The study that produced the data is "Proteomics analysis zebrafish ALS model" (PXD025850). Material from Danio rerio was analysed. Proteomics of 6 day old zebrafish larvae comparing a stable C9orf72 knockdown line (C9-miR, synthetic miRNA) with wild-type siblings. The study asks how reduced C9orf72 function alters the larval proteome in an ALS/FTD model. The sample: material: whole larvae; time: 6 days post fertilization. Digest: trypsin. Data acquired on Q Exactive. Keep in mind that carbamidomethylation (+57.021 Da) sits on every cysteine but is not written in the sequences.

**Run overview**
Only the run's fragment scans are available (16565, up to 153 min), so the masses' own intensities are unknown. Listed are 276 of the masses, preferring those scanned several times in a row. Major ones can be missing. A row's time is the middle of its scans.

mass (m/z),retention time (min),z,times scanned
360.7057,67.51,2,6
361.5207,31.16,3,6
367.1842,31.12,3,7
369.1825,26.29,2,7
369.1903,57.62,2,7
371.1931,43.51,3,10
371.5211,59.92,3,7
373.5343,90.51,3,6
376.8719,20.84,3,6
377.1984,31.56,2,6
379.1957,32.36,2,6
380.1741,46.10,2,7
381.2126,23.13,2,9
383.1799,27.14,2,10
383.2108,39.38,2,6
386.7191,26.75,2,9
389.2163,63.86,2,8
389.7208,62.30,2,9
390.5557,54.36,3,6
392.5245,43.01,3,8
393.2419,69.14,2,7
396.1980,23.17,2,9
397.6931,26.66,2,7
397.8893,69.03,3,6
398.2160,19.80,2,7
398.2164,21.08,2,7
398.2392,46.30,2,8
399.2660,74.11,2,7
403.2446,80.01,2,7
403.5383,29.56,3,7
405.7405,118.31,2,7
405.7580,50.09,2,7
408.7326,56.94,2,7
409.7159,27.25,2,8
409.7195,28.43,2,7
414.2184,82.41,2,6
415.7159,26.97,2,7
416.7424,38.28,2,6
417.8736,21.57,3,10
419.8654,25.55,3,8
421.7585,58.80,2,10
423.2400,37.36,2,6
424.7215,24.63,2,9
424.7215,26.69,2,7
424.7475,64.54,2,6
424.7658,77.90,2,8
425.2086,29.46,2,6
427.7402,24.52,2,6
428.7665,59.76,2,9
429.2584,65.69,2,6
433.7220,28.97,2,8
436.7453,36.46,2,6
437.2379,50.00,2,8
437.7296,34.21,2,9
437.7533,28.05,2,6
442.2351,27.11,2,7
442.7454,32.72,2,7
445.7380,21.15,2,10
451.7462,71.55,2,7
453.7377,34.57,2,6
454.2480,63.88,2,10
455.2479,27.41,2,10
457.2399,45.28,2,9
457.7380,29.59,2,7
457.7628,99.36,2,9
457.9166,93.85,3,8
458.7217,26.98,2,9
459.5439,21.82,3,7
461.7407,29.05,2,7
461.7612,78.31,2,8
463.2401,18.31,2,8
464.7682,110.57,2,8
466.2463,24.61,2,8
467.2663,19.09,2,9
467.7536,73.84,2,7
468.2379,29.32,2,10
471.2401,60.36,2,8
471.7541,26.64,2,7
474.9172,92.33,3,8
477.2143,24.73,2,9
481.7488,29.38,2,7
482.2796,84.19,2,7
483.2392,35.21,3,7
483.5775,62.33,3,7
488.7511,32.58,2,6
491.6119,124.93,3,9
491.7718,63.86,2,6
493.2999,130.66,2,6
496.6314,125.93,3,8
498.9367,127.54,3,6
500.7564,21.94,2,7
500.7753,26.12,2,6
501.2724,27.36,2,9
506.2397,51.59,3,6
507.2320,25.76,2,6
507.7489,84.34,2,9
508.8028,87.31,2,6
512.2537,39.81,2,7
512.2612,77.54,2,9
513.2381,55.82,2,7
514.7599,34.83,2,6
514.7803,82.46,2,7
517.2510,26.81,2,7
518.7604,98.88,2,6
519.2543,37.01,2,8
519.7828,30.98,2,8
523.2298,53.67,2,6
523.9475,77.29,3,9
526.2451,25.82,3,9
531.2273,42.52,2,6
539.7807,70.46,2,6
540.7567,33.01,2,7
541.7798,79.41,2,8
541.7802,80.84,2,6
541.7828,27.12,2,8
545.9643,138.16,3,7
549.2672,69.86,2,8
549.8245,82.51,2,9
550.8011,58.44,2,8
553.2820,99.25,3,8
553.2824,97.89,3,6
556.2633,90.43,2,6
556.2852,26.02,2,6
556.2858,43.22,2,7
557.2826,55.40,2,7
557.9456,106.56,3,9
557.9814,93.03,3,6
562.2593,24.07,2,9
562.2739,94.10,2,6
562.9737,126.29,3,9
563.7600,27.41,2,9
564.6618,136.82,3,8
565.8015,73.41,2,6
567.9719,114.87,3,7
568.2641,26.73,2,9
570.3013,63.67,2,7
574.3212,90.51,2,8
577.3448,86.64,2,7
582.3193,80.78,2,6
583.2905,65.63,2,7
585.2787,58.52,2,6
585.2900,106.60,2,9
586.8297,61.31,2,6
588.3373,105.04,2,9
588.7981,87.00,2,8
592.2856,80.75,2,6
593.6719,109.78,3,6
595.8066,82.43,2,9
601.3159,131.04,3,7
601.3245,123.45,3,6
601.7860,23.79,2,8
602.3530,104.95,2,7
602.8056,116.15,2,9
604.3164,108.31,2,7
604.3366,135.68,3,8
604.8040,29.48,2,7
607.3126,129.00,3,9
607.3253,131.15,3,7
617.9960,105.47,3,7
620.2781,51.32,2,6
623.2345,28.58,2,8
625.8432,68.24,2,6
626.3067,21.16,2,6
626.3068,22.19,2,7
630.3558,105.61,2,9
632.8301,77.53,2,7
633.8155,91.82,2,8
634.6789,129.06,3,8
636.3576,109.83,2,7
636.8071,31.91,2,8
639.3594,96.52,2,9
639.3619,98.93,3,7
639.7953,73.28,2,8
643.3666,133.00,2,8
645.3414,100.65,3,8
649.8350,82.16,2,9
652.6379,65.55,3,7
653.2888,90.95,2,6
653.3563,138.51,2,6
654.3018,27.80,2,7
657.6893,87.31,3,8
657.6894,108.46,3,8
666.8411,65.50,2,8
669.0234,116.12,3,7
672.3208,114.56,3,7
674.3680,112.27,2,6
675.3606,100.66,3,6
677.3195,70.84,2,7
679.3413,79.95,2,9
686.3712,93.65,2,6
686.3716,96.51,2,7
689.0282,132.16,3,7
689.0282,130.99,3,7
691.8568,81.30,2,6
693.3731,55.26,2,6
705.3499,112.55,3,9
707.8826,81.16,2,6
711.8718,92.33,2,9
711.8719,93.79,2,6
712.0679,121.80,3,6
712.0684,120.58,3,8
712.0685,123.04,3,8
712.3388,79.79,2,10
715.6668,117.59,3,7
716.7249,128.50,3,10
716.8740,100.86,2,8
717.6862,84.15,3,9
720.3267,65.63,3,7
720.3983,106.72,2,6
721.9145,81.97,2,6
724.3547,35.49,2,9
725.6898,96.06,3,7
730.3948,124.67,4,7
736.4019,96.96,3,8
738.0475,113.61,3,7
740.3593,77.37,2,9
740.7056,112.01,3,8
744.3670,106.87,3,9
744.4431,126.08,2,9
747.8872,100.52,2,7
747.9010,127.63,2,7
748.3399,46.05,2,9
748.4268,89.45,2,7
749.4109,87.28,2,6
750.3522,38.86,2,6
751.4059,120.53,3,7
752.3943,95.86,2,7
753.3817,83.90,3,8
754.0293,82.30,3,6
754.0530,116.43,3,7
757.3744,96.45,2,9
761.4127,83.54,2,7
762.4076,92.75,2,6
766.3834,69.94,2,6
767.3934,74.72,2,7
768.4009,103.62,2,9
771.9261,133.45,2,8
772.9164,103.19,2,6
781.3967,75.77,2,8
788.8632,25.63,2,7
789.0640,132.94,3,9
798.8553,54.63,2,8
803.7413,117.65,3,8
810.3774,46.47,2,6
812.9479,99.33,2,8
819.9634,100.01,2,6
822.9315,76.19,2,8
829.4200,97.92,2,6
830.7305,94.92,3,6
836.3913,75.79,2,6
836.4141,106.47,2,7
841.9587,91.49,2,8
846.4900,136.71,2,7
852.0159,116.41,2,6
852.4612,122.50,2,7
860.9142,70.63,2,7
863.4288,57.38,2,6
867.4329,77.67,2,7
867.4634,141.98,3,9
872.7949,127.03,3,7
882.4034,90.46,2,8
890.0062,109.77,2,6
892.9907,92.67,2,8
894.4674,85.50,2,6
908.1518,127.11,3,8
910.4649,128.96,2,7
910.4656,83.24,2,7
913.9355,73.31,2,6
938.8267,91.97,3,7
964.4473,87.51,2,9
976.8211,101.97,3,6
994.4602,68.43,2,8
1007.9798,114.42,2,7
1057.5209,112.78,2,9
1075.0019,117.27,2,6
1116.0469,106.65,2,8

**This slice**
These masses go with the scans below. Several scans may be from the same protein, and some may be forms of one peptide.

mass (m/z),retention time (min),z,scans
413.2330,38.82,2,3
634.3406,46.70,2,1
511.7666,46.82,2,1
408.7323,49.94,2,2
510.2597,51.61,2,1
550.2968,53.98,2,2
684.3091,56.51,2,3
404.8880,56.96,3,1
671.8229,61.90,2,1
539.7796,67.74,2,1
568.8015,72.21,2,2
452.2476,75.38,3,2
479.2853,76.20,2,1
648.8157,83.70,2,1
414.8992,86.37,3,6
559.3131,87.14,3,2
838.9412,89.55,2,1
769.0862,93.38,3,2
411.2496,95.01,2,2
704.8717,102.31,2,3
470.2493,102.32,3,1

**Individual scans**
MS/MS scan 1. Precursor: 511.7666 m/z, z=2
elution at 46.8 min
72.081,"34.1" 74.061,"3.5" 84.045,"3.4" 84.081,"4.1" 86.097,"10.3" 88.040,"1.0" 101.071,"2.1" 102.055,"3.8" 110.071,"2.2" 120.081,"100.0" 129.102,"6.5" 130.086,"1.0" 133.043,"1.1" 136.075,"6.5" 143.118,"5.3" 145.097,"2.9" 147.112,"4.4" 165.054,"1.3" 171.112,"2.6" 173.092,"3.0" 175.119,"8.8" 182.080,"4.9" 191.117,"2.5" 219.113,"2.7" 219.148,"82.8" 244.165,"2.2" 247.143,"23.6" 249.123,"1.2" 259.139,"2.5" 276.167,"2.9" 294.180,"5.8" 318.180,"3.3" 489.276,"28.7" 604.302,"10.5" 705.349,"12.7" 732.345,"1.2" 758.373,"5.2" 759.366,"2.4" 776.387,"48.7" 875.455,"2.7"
Top hit: FVATDGGVTR (confidence 99%)
Source protein: Voltage-dependent calcium channel subunit alpha-2/delta-1a isoform X1 (cacna2d1a, A0A8M3ARM5)
Interpreted peaks:
mz,ion
175.12,y(1)+
276.17,y(2)+
489.28,y(5)+
604.30,y(6)+
705.35,y(7)+
776.39,y(8)+
875.46,y(9)+
247.14,b(2)+
318.18,b(3)+
259.14,y(2)-NH3+
758.37,y(8)-H2O+
759.37,y(8)-NH3+
219.15,a(2)+
143.12,VA-CO internal
145.10,AT-CO internal
171.11,VA internal
173.09,AT internal
72.08,imm V
74.06,imm T
88.04,imm D
120.08,imm F

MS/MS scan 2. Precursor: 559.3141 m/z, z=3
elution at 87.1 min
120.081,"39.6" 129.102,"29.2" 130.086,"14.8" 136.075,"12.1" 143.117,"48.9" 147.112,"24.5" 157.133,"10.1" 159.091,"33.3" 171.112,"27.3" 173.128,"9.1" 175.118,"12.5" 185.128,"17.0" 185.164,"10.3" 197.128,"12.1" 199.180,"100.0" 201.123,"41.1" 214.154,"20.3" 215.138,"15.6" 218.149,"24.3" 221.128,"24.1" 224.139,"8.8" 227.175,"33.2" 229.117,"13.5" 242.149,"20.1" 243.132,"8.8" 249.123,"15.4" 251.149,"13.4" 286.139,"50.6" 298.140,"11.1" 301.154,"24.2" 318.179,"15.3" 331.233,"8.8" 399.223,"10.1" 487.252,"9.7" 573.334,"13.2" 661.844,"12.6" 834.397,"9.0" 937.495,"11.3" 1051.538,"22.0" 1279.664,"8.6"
Top hit: IIAVDINSDKFEIAK (confidence 99%)
Source protein: Alcohol dehydrogenase 6 (zgc:77938, Q6NZZ1)
Interpreted peaks:
mz,ion
147.11,y(1)+
218.15,y(2)+
331.23,y(3)+
937.50,y(8)+
1051.54,y(9)+
227.18,b(2)+
129.10,y(1)-H2O+
130.09,y(1)-NH3+
201.12,y(2)-NH3+
199.18,a(2)+
286.14,AVD internal
399.22,IAVD internal
120.08,imm F

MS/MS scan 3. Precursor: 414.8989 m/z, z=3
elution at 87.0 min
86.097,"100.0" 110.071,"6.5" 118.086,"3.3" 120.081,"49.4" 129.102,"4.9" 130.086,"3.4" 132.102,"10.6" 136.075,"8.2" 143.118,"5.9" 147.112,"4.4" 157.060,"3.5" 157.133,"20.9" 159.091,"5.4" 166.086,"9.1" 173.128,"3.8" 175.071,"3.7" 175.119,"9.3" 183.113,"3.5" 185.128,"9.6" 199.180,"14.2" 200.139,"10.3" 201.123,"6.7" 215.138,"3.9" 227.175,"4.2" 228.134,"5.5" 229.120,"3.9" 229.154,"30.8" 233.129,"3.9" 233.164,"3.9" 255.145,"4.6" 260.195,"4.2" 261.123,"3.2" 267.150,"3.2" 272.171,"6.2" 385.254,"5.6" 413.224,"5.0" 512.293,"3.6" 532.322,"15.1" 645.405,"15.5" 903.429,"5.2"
Top hit: ILLDEFVTHR (confidence 99%)
Source protein: Alcohol dehydrogenase 6 (zgc:77938, Q6NZZ1)
Interpreted peaks:
mz,ion
175.12,y(1)+
413.22,y(3)+
512.29,y(4)+
903.43,y(7)+
227.18,b(2)+
199.18,a(2)+
173.13,VT-CO internal
183.11,VT-H2O internal
201.12,VT internal
86.10,imm L/I
110.07,imm H
120.08,imm F

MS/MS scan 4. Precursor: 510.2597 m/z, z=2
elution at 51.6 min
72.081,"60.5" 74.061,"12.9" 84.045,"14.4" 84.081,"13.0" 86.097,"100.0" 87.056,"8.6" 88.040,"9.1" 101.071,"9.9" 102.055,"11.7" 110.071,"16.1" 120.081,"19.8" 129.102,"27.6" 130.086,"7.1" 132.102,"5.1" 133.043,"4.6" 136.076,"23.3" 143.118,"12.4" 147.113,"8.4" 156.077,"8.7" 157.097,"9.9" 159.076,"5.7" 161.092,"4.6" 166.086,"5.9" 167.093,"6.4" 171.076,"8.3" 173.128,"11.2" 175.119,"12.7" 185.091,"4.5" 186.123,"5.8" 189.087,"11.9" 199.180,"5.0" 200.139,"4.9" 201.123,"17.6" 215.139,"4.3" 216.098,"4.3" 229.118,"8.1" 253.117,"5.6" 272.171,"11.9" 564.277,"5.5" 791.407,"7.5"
Top hit: VENLYEPR (confidence 95%)
Source protein: Uncharacterized protein crybg2 isoform X1 (crybg2, A0A8M3AL91)
Interpreted peaks:
mz,ion
175.12,y(1)+
272.17,y(2)+
564.28,y(4)+
791.41,y(6)+
229.12,b(2)+
201.12,a(2)+
72.08,imm V
84.05,imm E-H2O
86.10,imm L/I
87.06,imm N
102.06,imm E
136.08,imm Y

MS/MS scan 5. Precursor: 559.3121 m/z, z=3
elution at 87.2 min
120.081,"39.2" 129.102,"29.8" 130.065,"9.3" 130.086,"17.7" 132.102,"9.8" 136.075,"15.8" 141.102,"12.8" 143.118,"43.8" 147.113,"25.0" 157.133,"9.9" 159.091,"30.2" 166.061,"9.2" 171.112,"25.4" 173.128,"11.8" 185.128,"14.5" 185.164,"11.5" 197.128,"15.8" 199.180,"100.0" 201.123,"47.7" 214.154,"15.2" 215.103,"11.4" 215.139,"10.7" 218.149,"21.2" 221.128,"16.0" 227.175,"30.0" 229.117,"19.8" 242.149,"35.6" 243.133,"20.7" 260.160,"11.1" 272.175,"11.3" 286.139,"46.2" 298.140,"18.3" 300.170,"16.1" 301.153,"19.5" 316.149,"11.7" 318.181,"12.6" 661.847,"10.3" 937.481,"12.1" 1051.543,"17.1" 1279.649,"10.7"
Same precursor as scan 2 and at about the same time. Recurring here: that scan's b(2)+, y(1)+, y(2)+ and y(9)+.
Top hit: IIAVDINSDKFEIAK (confidence 90%)
Source protein: Alcohol dehydrogenase 6 (zgc:77938, Q6NZZ1)
Interpreted peaks:
mz,ion
147.11,y(1)+
218.15,y(2)+
1051.54,y(9)+
1279.65,y(11)+
227.18,b(2)+
129.10,y(1)-H2O+
130.09,y(1)-NH3+
201.12,y(2)-NH3+
199.18,a(2)+
286.14,AVD internal
120.08,imm F

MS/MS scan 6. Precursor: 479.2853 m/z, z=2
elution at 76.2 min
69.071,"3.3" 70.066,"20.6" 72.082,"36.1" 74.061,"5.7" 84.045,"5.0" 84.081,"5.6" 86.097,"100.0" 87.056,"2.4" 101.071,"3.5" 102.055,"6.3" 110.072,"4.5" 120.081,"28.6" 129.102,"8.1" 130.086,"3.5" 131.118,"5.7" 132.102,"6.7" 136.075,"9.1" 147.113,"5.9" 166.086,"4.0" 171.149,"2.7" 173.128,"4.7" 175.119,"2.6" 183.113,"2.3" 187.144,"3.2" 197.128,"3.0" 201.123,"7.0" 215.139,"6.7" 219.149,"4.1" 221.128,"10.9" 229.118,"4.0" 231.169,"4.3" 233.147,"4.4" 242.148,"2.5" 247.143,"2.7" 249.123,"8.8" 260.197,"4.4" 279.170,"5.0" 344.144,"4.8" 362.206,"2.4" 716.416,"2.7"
Top hit: IQDIDILK (confidence 45%); else QLDEVLLK (confidence 45%)
Another sequence also explains some of the peaks.
Source protein: Leucine-rich glioma-inactivated protein 1 (lgi1b, B3DJS9), if the peptide is right
Interpreted peaks for the leading candidate:
mz,ion
147.11,y(1)+
260.20,y(2)+
716.42,y(6)+
242.15,b(2)+
129.10,y(1)-H2O+
130.09,y(1)-NH3+
344.14,DID internal
84.05,imm Q-NH3
84.08,imm K-NH3
86.10,imm L/I
101.07,imm Q

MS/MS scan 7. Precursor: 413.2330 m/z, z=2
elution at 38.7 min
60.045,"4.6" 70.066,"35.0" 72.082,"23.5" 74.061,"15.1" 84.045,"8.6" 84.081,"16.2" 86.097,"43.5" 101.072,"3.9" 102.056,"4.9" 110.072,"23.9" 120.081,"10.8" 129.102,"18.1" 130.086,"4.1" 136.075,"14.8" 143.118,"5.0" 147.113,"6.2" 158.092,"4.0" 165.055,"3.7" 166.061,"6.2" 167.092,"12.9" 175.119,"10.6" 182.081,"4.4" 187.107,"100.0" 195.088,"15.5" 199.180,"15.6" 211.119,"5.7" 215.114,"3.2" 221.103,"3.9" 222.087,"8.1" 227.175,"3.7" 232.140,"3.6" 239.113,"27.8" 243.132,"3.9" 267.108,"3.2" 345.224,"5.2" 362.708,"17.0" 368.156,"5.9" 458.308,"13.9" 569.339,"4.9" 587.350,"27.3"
Top hit: THELLGR (confidence 99%)
Source protein: Sodium/potassium-transporting ATPase subunit beta (atp1b2a, A0A8M9PKU7)
Interpreted peaks:
mz,ion
175.12,y(1)+
232.14,y(2)+
345.22,y(3)+
458.31,y(4)+
587.35,y(5)+
362.71,y(6)++
239.11,b(2)+
368.16,b(3)+
158.09,y(1)-NH3+
215.11,y(2)-NH3+
569.34,y(5)-H2O+
221.10,b(2)-H2O+
74.06,a(1)+
211.12,a(2)+
84.05,imm E-H2O
86.10,imm L/I
102.06,imm E
110.07,imm H

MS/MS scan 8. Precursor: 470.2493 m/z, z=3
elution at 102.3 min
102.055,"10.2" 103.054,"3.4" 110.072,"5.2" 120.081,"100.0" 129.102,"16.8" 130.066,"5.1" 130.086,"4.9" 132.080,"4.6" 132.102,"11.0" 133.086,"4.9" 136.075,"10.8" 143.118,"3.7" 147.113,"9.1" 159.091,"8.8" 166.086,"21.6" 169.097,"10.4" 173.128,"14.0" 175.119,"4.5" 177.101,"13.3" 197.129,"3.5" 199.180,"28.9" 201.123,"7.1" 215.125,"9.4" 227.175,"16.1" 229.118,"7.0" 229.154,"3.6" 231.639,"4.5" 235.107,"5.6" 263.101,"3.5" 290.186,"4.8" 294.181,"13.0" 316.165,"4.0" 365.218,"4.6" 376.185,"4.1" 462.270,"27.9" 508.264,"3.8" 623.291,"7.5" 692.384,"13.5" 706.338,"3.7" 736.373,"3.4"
Top hit: LILDFTEDPAFK (confidence 99%)
Source protein: Voltage-dependent calcium channel subunit alpha-2/delta-1a isoform X1 (cacna2d1a, A0A8M3ARM5)
Interpreted peaks:
mz,ion
147.11,y(1)+
294.18,y(2)+
365.22,y(3)+
462.27,y(4)+
231.64,y(4)++
706.34,y(6)+
227.18,b(2)+
129.10,y(1)-H2O+
130.09,y(1)-NH3+
199.18,a(2)+
169.10,PA internal
201.12,LD-CO internal
229.12,LD internal
235.11,DF-CO internal
263.10,DF internal
316.17,PAF internal
376.19,LDF internal
102.06,imm E
120.08,imm F

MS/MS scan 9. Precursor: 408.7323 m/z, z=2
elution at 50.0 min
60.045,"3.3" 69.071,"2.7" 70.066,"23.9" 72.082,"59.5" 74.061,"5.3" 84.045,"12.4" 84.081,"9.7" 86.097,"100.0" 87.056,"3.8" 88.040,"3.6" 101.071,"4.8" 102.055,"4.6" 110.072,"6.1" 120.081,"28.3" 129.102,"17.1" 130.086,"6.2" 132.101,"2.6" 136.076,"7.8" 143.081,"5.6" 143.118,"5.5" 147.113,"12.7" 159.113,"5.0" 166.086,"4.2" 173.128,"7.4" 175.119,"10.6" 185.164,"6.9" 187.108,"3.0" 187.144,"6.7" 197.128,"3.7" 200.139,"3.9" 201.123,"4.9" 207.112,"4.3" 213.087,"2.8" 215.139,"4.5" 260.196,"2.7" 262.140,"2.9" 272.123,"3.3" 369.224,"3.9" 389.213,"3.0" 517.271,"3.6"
Top hit: unknown

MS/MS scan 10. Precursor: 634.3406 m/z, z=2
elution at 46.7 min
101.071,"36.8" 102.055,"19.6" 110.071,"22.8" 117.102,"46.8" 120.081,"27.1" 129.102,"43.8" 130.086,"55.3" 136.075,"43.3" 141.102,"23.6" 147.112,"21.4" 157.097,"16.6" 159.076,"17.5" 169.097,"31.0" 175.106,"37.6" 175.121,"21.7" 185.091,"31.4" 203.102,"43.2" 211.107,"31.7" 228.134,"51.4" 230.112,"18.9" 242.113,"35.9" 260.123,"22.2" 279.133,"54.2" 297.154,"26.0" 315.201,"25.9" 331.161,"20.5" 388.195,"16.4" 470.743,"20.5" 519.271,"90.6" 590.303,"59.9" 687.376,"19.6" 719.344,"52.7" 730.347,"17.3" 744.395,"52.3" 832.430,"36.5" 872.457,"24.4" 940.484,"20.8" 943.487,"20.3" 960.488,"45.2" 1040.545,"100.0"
Top hit: VQPAQGPLSGGTR (confidence 99%)
Source protein: Plexin-A1 (plxna1a, A0A8M6Z3W4)
Interpreted peaks:
mz,ion
175.12,y(1)+
687.38,y(7)+
744.40,y(8)+
872.46,y(9)+
943.49,y(10)+
1040.55,y(11)+
228.13,b(2)+
211.11,b(2)-NH3+
297.15,QPA internal
101.07,imm Q

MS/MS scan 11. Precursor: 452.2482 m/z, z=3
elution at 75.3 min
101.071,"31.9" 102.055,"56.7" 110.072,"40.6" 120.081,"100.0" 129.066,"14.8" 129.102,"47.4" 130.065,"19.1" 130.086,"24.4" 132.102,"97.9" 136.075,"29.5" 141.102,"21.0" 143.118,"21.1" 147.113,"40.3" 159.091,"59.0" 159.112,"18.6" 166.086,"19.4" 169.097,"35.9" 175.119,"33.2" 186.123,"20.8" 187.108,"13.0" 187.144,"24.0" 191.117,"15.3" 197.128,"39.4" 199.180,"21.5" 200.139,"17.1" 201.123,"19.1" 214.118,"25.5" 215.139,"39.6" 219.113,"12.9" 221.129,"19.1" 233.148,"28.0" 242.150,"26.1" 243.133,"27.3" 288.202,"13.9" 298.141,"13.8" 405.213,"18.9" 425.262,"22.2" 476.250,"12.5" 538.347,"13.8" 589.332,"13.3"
Top hit: VNVGGDQFIHLR (confidence 90%)
Source protein: Cystatin-B (cst14b.1, A0A2R8QDV2)
Interpreted peaks:
mz,ion
175.12,y(1)+
288.20,y(2)+
425.26,y(3)+
538.35,y(4)+
214.12,b(2)+
186.12,a(2)+
101.07,imm Q
110.07,imm H
120.08,imm F

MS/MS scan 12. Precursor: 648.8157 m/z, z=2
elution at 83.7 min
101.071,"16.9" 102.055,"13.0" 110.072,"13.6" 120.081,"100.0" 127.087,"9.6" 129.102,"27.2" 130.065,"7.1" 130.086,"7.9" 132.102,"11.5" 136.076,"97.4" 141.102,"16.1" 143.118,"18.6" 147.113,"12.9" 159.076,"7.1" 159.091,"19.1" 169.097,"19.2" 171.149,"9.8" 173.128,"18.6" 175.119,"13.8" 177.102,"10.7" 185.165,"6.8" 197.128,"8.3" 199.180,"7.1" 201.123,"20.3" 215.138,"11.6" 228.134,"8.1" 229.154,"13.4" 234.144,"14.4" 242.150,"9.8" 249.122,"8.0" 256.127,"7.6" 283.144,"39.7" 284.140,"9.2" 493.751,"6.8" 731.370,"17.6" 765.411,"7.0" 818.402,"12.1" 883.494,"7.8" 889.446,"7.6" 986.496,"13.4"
Top hit: YFPASPWVDSK (confidence 99%)
Source protein: Voltage-dependent calcium channel subunit alpha-2/delta-1a isoform X1 (cacna2d1a, A0A8M3ARM5)
Interpreted peaks:
mz,ion
147.11,y(1)+
234.14,y(2)+
731.37,y(6)+
818.40,y(7)+
889.45,y(8)+
986.50,y(9)+
493.75,y(9)++
129.10,y(1)-H2O+
130.09,y(1)-NH3+
283.14,a(2)+
141.10,PA-CO internal
159.08,AS internal
169.10,PA internal
284.14,PW internal
120.08,imm F
136.08,imm Y
159.09,imm W

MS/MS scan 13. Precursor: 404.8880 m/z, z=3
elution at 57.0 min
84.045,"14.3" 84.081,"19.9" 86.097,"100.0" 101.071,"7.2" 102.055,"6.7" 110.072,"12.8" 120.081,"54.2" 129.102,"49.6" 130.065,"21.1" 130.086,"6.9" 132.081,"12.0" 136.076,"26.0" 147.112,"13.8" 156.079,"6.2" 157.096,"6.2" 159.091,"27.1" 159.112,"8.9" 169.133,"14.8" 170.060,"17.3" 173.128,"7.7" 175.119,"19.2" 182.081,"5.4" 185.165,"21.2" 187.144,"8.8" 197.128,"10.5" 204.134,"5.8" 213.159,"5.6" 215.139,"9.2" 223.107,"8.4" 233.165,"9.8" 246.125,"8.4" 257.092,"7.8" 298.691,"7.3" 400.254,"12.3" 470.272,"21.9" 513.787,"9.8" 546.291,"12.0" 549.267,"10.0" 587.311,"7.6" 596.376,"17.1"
Top hit: WSPVRPESVR (confidence 90%)
Source protein: Neural cell adhesion molecule L1.1 (nadl1.1, Q90478)
Interpreted peaks:
mz,ion
175.12,y(1)+
587.31,y(5)+
470.27,y(8)++
513.79,y(9)++
246.13,a(2)+
84.05,imm E-H2O
102.06,imm E
159.09,imm W

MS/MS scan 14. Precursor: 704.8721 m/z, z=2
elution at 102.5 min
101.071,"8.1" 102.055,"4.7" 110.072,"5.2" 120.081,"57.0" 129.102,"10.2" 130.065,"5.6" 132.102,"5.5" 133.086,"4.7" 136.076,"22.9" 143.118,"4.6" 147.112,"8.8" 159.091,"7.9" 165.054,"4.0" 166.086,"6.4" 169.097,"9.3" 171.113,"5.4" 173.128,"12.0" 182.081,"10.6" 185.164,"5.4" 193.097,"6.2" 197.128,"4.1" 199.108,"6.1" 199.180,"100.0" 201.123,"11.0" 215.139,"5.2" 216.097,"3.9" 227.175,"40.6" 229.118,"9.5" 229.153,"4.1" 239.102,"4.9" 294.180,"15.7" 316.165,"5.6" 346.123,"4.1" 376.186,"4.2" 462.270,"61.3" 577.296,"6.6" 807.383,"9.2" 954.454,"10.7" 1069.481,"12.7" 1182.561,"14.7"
The same neutral mass as scan 8, in a different charge state and at about the same time. Recurring here: scan 8's b(2)+, y(1)+, y(2)+ and y(4)+.
Top hit: LILDFTEDPAFK (confidence 99%)
Source protein: Voltage-dependent calcium channel subunit alpha-2/delta-1a isoform X1 (cacna2d1a, A0A8M3ARM5)
Interpreted peaks:
mz,ion
147.11,y(1)+
294.18,y(2)+
462.27,y(4)+
577.30,y(5)+
807.38,y(7)+
954.45,y(8)+
1069.48,y(9)+
1182.56,y(10)+
227.18,b(2)+
129.10,y(1)-H2O+
199.18,a(2)+
169.10,PA internal
201.12,LD-CO internal
229.12,LD internal
316.17,PAF internal
346.12,TED internal
376.19,LDF internal
102.06,imm E
120.08,imm F

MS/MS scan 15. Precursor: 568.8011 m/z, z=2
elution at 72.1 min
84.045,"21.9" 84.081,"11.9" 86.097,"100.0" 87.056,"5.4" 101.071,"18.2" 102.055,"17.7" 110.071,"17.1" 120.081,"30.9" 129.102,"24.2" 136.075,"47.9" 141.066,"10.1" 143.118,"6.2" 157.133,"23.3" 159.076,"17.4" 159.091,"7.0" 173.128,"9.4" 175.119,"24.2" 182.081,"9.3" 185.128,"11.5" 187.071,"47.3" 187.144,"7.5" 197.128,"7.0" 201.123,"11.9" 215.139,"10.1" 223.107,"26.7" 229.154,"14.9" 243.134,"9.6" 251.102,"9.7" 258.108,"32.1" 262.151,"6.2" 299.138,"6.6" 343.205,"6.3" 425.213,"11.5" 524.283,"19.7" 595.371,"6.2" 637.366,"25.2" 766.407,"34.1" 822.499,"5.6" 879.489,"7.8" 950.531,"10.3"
Top hit: GEALEIVYSR (confidence 99%)
Source protein: Sodium/potassium-transporting ATPase subunit beta (atp1b2a, A0A8M9PKU7)
Interpreted peaks:
mz,ion
175.12,y(1)+
262.15,y(2)+
425.21,y(3)+
524.28,y(4)+
637.37,y(5)+
766.41,y(6)+
879.49,y(7)+
950.53,y(8)+
187.07,b(2)+
258.11,b(3)+
159.08,a(2)+
157.13,AL-CO internal
185.13,AL internal
215.14,LE-CO internal
223.11,YS-CO internal
243.13,LE internal
251.10,YS internal
84.05,imm E-H2O
86.10,imm L/I
102.06,imm E
136.08,imm Y

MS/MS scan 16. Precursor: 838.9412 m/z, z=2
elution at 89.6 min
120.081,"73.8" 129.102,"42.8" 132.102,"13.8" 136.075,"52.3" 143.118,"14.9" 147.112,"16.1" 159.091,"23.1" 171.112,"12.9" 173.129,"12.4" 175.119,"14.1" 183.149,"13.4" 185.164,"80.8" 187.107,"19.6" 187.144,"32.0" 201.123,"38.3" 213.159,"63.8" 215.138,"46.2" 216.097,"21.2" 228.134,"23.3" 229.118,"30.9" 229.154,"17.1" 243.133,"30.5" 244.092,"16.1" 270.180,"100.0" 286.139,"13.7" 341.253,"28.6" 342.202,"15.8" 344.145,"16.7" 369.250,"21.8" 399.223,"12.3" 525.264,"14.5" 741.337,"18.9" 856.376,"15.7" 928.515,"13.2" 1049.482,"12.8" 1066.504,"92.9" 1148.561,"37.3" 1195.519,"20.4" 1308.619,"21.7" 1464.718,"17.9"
Top hit: VIGVLEPLDSENYTK (confidence 99%)
Source protein: Elongation factor G, mitochondrial (gfm1, Q08BB1)
Interpreted peaks:
mz,ion
147.11,y(1)+
525.26,y(4)+
741.34,y(6)+
856.38,y(7)+
1066.50,y(9)+
1308.62,y(11)+
1464.72,y(13)+
213.16,b(2)+
270.18,b(3)+
369.25,b(4)+
129.10,y(1)-H2O+
1049.48,y(9)-NH3+
185.16,a(2)+
341.25,a(4)+
143.12,IG-CO internal
171.11,IG internal
201.12,LD-CO internal
215.14,LE-CO internal
216.10,EN-CO internal
229.12,LD internal
243.13,LE internal
244.09,EN internal
342.20,VLE internal
399.22,GVLE internal
136.08,imm Y

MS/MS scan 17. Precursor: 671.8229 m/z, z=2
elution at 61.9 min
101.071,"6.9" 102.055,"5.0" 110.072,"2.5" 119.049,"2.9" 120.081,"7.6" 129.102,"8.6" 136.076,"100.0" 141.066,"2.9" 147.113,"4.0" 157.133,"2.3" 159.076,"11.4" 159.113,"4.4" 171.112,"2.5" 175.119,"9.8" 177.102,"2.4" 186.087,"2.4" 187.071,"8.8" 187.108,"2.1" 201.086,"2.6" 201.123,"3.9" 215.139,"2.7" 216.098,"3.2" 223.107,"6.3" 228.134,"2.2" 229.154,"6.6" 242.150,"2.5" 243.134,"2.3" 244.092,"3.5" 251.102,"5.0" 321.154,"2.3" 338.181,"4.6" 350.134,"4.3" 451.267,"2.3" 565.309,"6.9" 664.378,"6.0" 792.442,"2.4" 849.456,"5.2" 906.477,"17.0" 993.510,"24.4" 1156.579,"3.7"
Top hit: DAYSGGQVNLYR (confidence 99%)
Source protein: Proteasome subunit beta (psmb5, Q6IQD0)
Interpreted peaks:
mz,ion
175.12,y(1)+
338.18,y(2)+
451.27,y(3)+
565.31,y(4)+
664.38,y(5)+
792.44,y(6)+
849.46,y(7)+
906.48,y(8)+
993.51,y(9)+
1156.58,y(10)+
187.07,b(2)+
350.13,b(3)+
321.15,y(2)-NH3+
159.08,a(2)+
186.09,GQ internal
223.11,YS-CO internal
228.13,QV internal
251.10,YS internal
101.07,imm Q
136.08,imm Y

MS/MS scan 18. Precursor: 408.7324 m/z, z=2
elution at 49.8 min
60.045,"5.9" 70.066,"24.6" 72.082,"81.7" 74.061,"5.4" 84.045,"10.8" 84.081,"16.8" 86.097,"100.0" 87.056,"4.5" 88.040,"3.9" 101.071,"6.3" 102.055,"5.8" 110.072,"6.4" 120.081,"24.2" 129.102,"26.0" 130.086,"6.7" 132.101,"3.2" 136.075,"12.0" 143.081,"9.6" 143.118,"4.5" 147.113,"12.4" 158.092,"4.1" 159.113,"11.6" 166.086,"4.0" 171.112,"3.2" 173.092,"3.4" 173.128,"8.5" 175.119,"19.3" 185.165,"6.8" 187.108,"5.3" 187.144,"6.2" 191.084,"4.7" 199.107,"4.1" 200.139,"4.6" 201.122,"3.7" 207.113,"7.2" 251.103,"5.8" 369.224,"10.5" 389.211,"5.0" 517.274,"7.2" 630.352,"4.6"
Top hit: VSLQVDR (confidence 45%)
Source protein: ER membrane protein complex subunit 10 (emc10, A7E2M3), if the peptide is right
Interpreted peaks:
mz,ion
175.12,y(1)+
389.21,y(3)+
517.27,y(4)+
630.35,y(5)+
187.11,b(2)+
158.09,y(1)-NH3+
159.11,a(2)+
173.13,SL-CO internal
201.12,SL internal
60.05,imm S
72.08,imm V
84.05,imm Q-NH3
86.10,imm L/I
88.04,imm D
101.07,imm Q

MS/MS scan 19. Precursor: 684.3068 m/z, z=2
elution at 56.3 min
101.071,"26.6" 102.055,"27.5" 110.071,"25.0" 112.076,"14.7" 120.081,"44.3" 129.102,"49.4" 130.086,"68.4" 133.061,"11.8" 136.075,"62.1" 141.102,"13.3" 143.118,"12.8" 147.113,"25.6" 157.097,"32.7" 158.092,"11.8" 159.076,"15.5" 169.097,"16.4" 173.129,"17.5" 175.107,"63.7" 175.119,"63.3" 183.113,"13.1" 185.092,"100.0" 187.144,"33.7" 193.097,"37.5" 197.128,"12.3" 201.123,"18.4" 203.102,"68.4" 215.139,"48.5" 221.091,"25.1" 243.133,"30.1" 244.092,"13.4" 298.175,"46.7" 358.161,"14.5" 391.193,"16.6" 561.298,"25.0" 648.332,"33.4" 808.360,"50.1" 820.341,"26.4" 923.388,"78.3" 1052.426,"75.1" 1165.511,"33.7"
Top hit: TTLEDCSGLTDR (confidence 99%)
Source protein: Sodium/potassium-transporting ATPase subunit beta (atp1b2a, A0A8M9PKU7)
Interpreted peaks:
mz,ion
175.12,y(1)+
391.19,y(3)+
561.30,y(5)+
648.33,y(6)+
808.36,y(7)+
923.39,y(8)+
1052.43,y(9)+
1165.51,y(10)+
203.10,b(2)+
158.09,y(1)-NH3+
185.09,b(2)-H2O+
298.18,b(3)-H2O+
175.11,a(2)+
187.14,TL-CO internal
197.13,TL-H2O internal
215.14,TL internal
243.13,LE internal
358.16,LED internal
102.06,imm E

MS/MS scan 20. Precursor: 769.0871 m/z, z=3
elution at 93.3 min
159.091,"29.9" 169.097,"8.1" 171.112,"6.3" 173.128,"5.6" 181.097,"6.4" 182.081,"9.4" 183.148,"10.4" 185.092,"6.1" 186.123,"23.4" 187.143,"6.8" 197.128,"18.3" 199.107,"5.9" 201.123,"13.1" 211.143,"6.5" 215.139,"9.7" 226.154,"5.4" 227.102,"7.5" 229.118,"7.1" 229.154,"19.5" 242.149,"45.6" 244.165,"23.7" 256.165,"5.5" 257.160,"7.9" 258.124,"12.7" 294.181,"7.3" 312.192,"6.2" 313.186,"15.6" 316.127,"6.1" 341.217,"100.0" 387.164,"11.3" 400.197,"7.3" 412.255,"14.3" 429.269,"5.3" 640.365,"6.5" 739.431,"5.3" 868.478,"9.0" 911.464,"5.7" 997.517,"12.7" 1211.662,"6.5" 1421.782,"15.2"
Top hit: AAVAWEPGKPLSIEDVEVAPPK at M+2 (confidence 90%)
Source protein: Alcohol dehydrogenase 6 (zgc:77938, Q6NZZ1)
Interpreted peaks:
mz,ion
244.17,y(2)+
341.22,y(3)+
171.11,y(3)++
412.26,y(4)+
256.17,y(5)++
640.37,y(6)+
739.43,y(7)+
242.15,b(3)+
313.19,b(4)+
226.15,y(2)-H2O+
169.10,AP internal
173.13,LS-CO internal
183.15,PL-CO internal
186.12,GK internal
199.11,EP-CO internal
201.12,LS internal
211.14,PL internal
227.10,EP internal
229.12,VE internal
258.12,AW internal
316.13,WE internal
387.16,AWE internal
159.09,imm W

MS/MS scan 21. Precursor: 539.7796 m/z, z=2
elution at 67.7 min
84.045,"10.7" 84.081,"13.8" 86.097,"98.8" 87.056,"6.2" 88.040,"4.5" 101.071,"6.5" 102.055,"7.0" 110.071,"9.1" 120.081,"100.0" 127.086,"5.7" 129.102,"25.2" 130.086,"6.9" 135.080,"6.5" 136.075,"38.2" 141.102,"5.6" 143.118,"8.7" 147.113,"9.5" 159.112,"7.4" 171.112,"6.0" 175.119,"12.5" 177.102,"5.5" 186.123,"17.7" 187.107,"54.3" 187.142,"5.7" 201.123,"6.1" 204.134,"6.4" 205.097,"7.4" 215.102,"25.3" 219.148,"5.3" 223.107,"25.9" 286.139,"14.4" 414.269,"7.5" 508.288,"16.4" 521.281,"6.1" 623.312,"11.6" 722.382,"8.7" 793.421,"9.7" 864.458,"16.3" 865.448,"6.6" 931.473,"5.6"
Top hit: DVAAVDGLYR (confidence 99%)
Source protein: ER membrane protein complex subunit 10 (emc10, A7E2M3)
Interpreted peaks:
mz,ion
175.12,y(1)+
508.29,y(4)+
623.31,y(5)+
722.38,y(6)+
793.42,y(7)+
864.46,y(8)+
215.10,b(2)+
286.14,b(3)+
88.04,a(1)+
187.11,a(2)+
143.12,VA-CO internal
171.11,VA internal
86.10,imm L/I
136.08,imm Y

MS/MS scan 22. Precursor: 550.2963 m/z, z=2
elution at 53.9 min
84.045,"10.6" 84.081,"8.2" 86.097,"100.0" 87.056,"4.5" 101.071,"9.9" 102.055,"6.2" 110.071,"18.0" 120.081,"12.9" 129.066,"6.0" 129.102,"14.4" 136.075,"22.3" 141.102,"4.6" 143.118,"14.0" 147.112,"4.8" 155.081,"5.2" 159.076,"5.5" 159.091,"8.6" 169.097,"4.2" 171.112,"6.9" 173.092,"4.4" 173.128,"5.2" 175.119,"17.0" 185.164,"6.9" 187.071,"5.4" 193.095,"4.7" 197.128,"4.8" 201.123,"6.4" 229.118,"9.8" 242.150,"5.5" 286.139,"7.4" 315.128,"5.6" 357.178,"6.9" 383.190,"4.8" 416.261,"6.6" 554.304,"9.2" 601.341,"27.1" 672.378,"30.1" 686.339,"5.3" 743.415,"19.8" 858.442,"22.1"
Top hit: AGLDAAGQGALR (confidence 99%)
Source protein: Myoglobin (mb, Q6VN46)
Interpreted peaks:
mz,ion
175.12,y(1)+
416.26,y(4)+
601.34,y(6)+
672.38,y(7)+
743.42,y(8)+
858.44,y(9)+
129.07,b(2)+
242.15,b(3)+
357.18,b(4)+
101.07,a(2)+
143.12,GL-CO internal
159.08,DA-CO internal
171.11,GL internal
187.07,DA internal
201.12,LD-CO internal
229.12,LD internal
286.14,GLD internal
315.13,DAAG internal
84.05,imm Q-NH3
86.10,imm L/I

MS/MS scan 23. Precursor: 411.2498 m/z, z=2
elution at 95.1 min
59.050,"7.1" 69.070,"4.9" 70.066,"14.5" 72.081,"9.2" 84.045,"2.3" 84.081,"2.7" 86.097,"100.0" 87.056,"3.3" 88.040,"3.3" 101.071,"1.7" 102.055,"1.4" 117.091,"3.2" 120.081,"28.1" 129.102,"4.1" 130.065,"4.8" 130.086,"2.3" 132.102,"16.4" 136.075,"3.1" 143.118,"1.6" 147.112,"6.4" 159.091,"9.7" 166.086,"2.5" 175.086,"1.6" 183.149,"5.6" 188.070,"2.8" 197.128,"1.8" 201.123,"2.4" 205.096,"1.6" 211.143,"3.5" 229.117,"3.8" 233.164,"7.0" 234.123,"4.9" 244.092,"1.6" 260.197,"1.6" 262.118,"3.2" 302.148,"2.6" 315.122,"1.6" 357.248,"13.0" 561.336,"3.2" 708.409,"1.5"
Top hit: IFGFPIK (confidence 98%)
Source protein: Uncharacterized protein crybg2 isoform X1 (crybg2, A0A8M3AL91)
Interpreted peaks:
mz,ion
147.11,y(1)+
260.20,y(2)+
357.25,y(3)+
561.34,y(5)+
708.41,y(6)+
129.10,y(1)-H2O+
130.09,y(1)-NH3+
233.16,a(2)+
183.15,PI-CO internal
205.10,FG internal
211.14,PI internal
302.15,GFP internal
70.07,imm P
84.08,imm K-NH3
86.10,imm L/I
120.08,imm F

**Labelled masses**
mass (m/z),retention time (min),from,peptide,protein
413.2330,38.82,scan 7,THELLGR,atp1b2a
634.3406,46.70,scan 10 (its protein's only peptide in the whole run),VQPAQGPLSGGTR,plxna1a (rests on one peptide)
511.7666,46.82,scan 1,FVATDGGVTR,cacna2d1a
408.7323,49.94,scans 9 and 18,VSLQVDR (only a guess),"emc10, if the peptide is right"
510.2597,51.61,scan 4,VENLYEPR,crybg2
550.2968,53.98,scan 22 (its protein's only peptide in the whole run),AGLDAAGQGALR,mb (rests on one peptide)
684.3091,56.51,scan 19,TTLEDCSGLTDR,atp1b2a
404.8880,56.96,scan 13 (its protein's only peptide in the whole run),WSPVRPESVR,nadl1.1 (rests on one peptide)
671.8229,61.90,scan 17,DAYSGGQVNLYR,psmb5
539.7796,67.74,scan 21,DVAAVDGLYR,emc10
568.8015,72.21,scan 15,GEALEIVYSR,atp1b2a
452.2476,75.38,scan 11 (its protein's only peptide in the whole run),VNVGGDQFIHLR,cst14b.1 (rests on one peptide)
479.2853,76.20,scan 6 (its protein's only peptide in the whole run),IQDIDILK (only a guess),"lgi1b, if the peptide is right (rests on one peptide)"
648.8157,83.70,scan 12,YFPASPWVDSK,cacna2d1a
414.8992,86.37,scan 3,ILLDEFVTHR,Alcohol dehydrogenase 6 (Q6NZZ1)
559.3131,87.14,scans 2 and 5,IIAVDINSDKFEIAK,Alcohol dehydrogenase 6 (Q6NZZ1)
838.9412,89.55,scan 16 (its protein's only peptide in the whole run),VIGVLEPLDSENYTK,gfm1 (rests on one peptide)
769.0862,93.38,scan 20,AAVAWEPGKPLSIEDVEVAPPK at M+2,Alcohol dehydrogenase 6 (Q6NZZ1)
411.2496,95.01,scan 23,IFGFPIK,crybg2
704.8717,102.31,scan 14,LILDFTEDPAFK,cacna2d1a
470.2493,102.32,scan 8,LILDFTEDPAFK,cacna2d1a

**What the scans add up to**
- Scans 1, 8, 12 and 14: 3 peptides of Voltage-dependent calcium channel subunit alpha-2/delta-1a isoform X1 (cacna2d1a, A0A8M3ARM5). These scans cover residues 146-157, 218-228 and 723-732 of its 1092 residues.
- Scans 2, 3, 5 and 20: 3 peptides of Alcohol dehydrogenase 6 (zgc:77938, Q6NZZ1). These scans cover residues 12-33, 224-238 and 344-353 of its 378 residues.
- Scans 4 and 23: 2 peptides of Uncharacterized protein crybg2 isoform X1 (crybg2, A0A8M3AL91). These scans cover residues 2111-2117 and 2174-2181 of its 2679 residues.
- Scans 7, 15 and 19: 3 peptides of Sodium/potassium-transporting ATPase subunit beta (atp1b2a, A0A8M9PKU7). These scans cover residues 22-28, 84-93 and 152-163 of its 293 residues.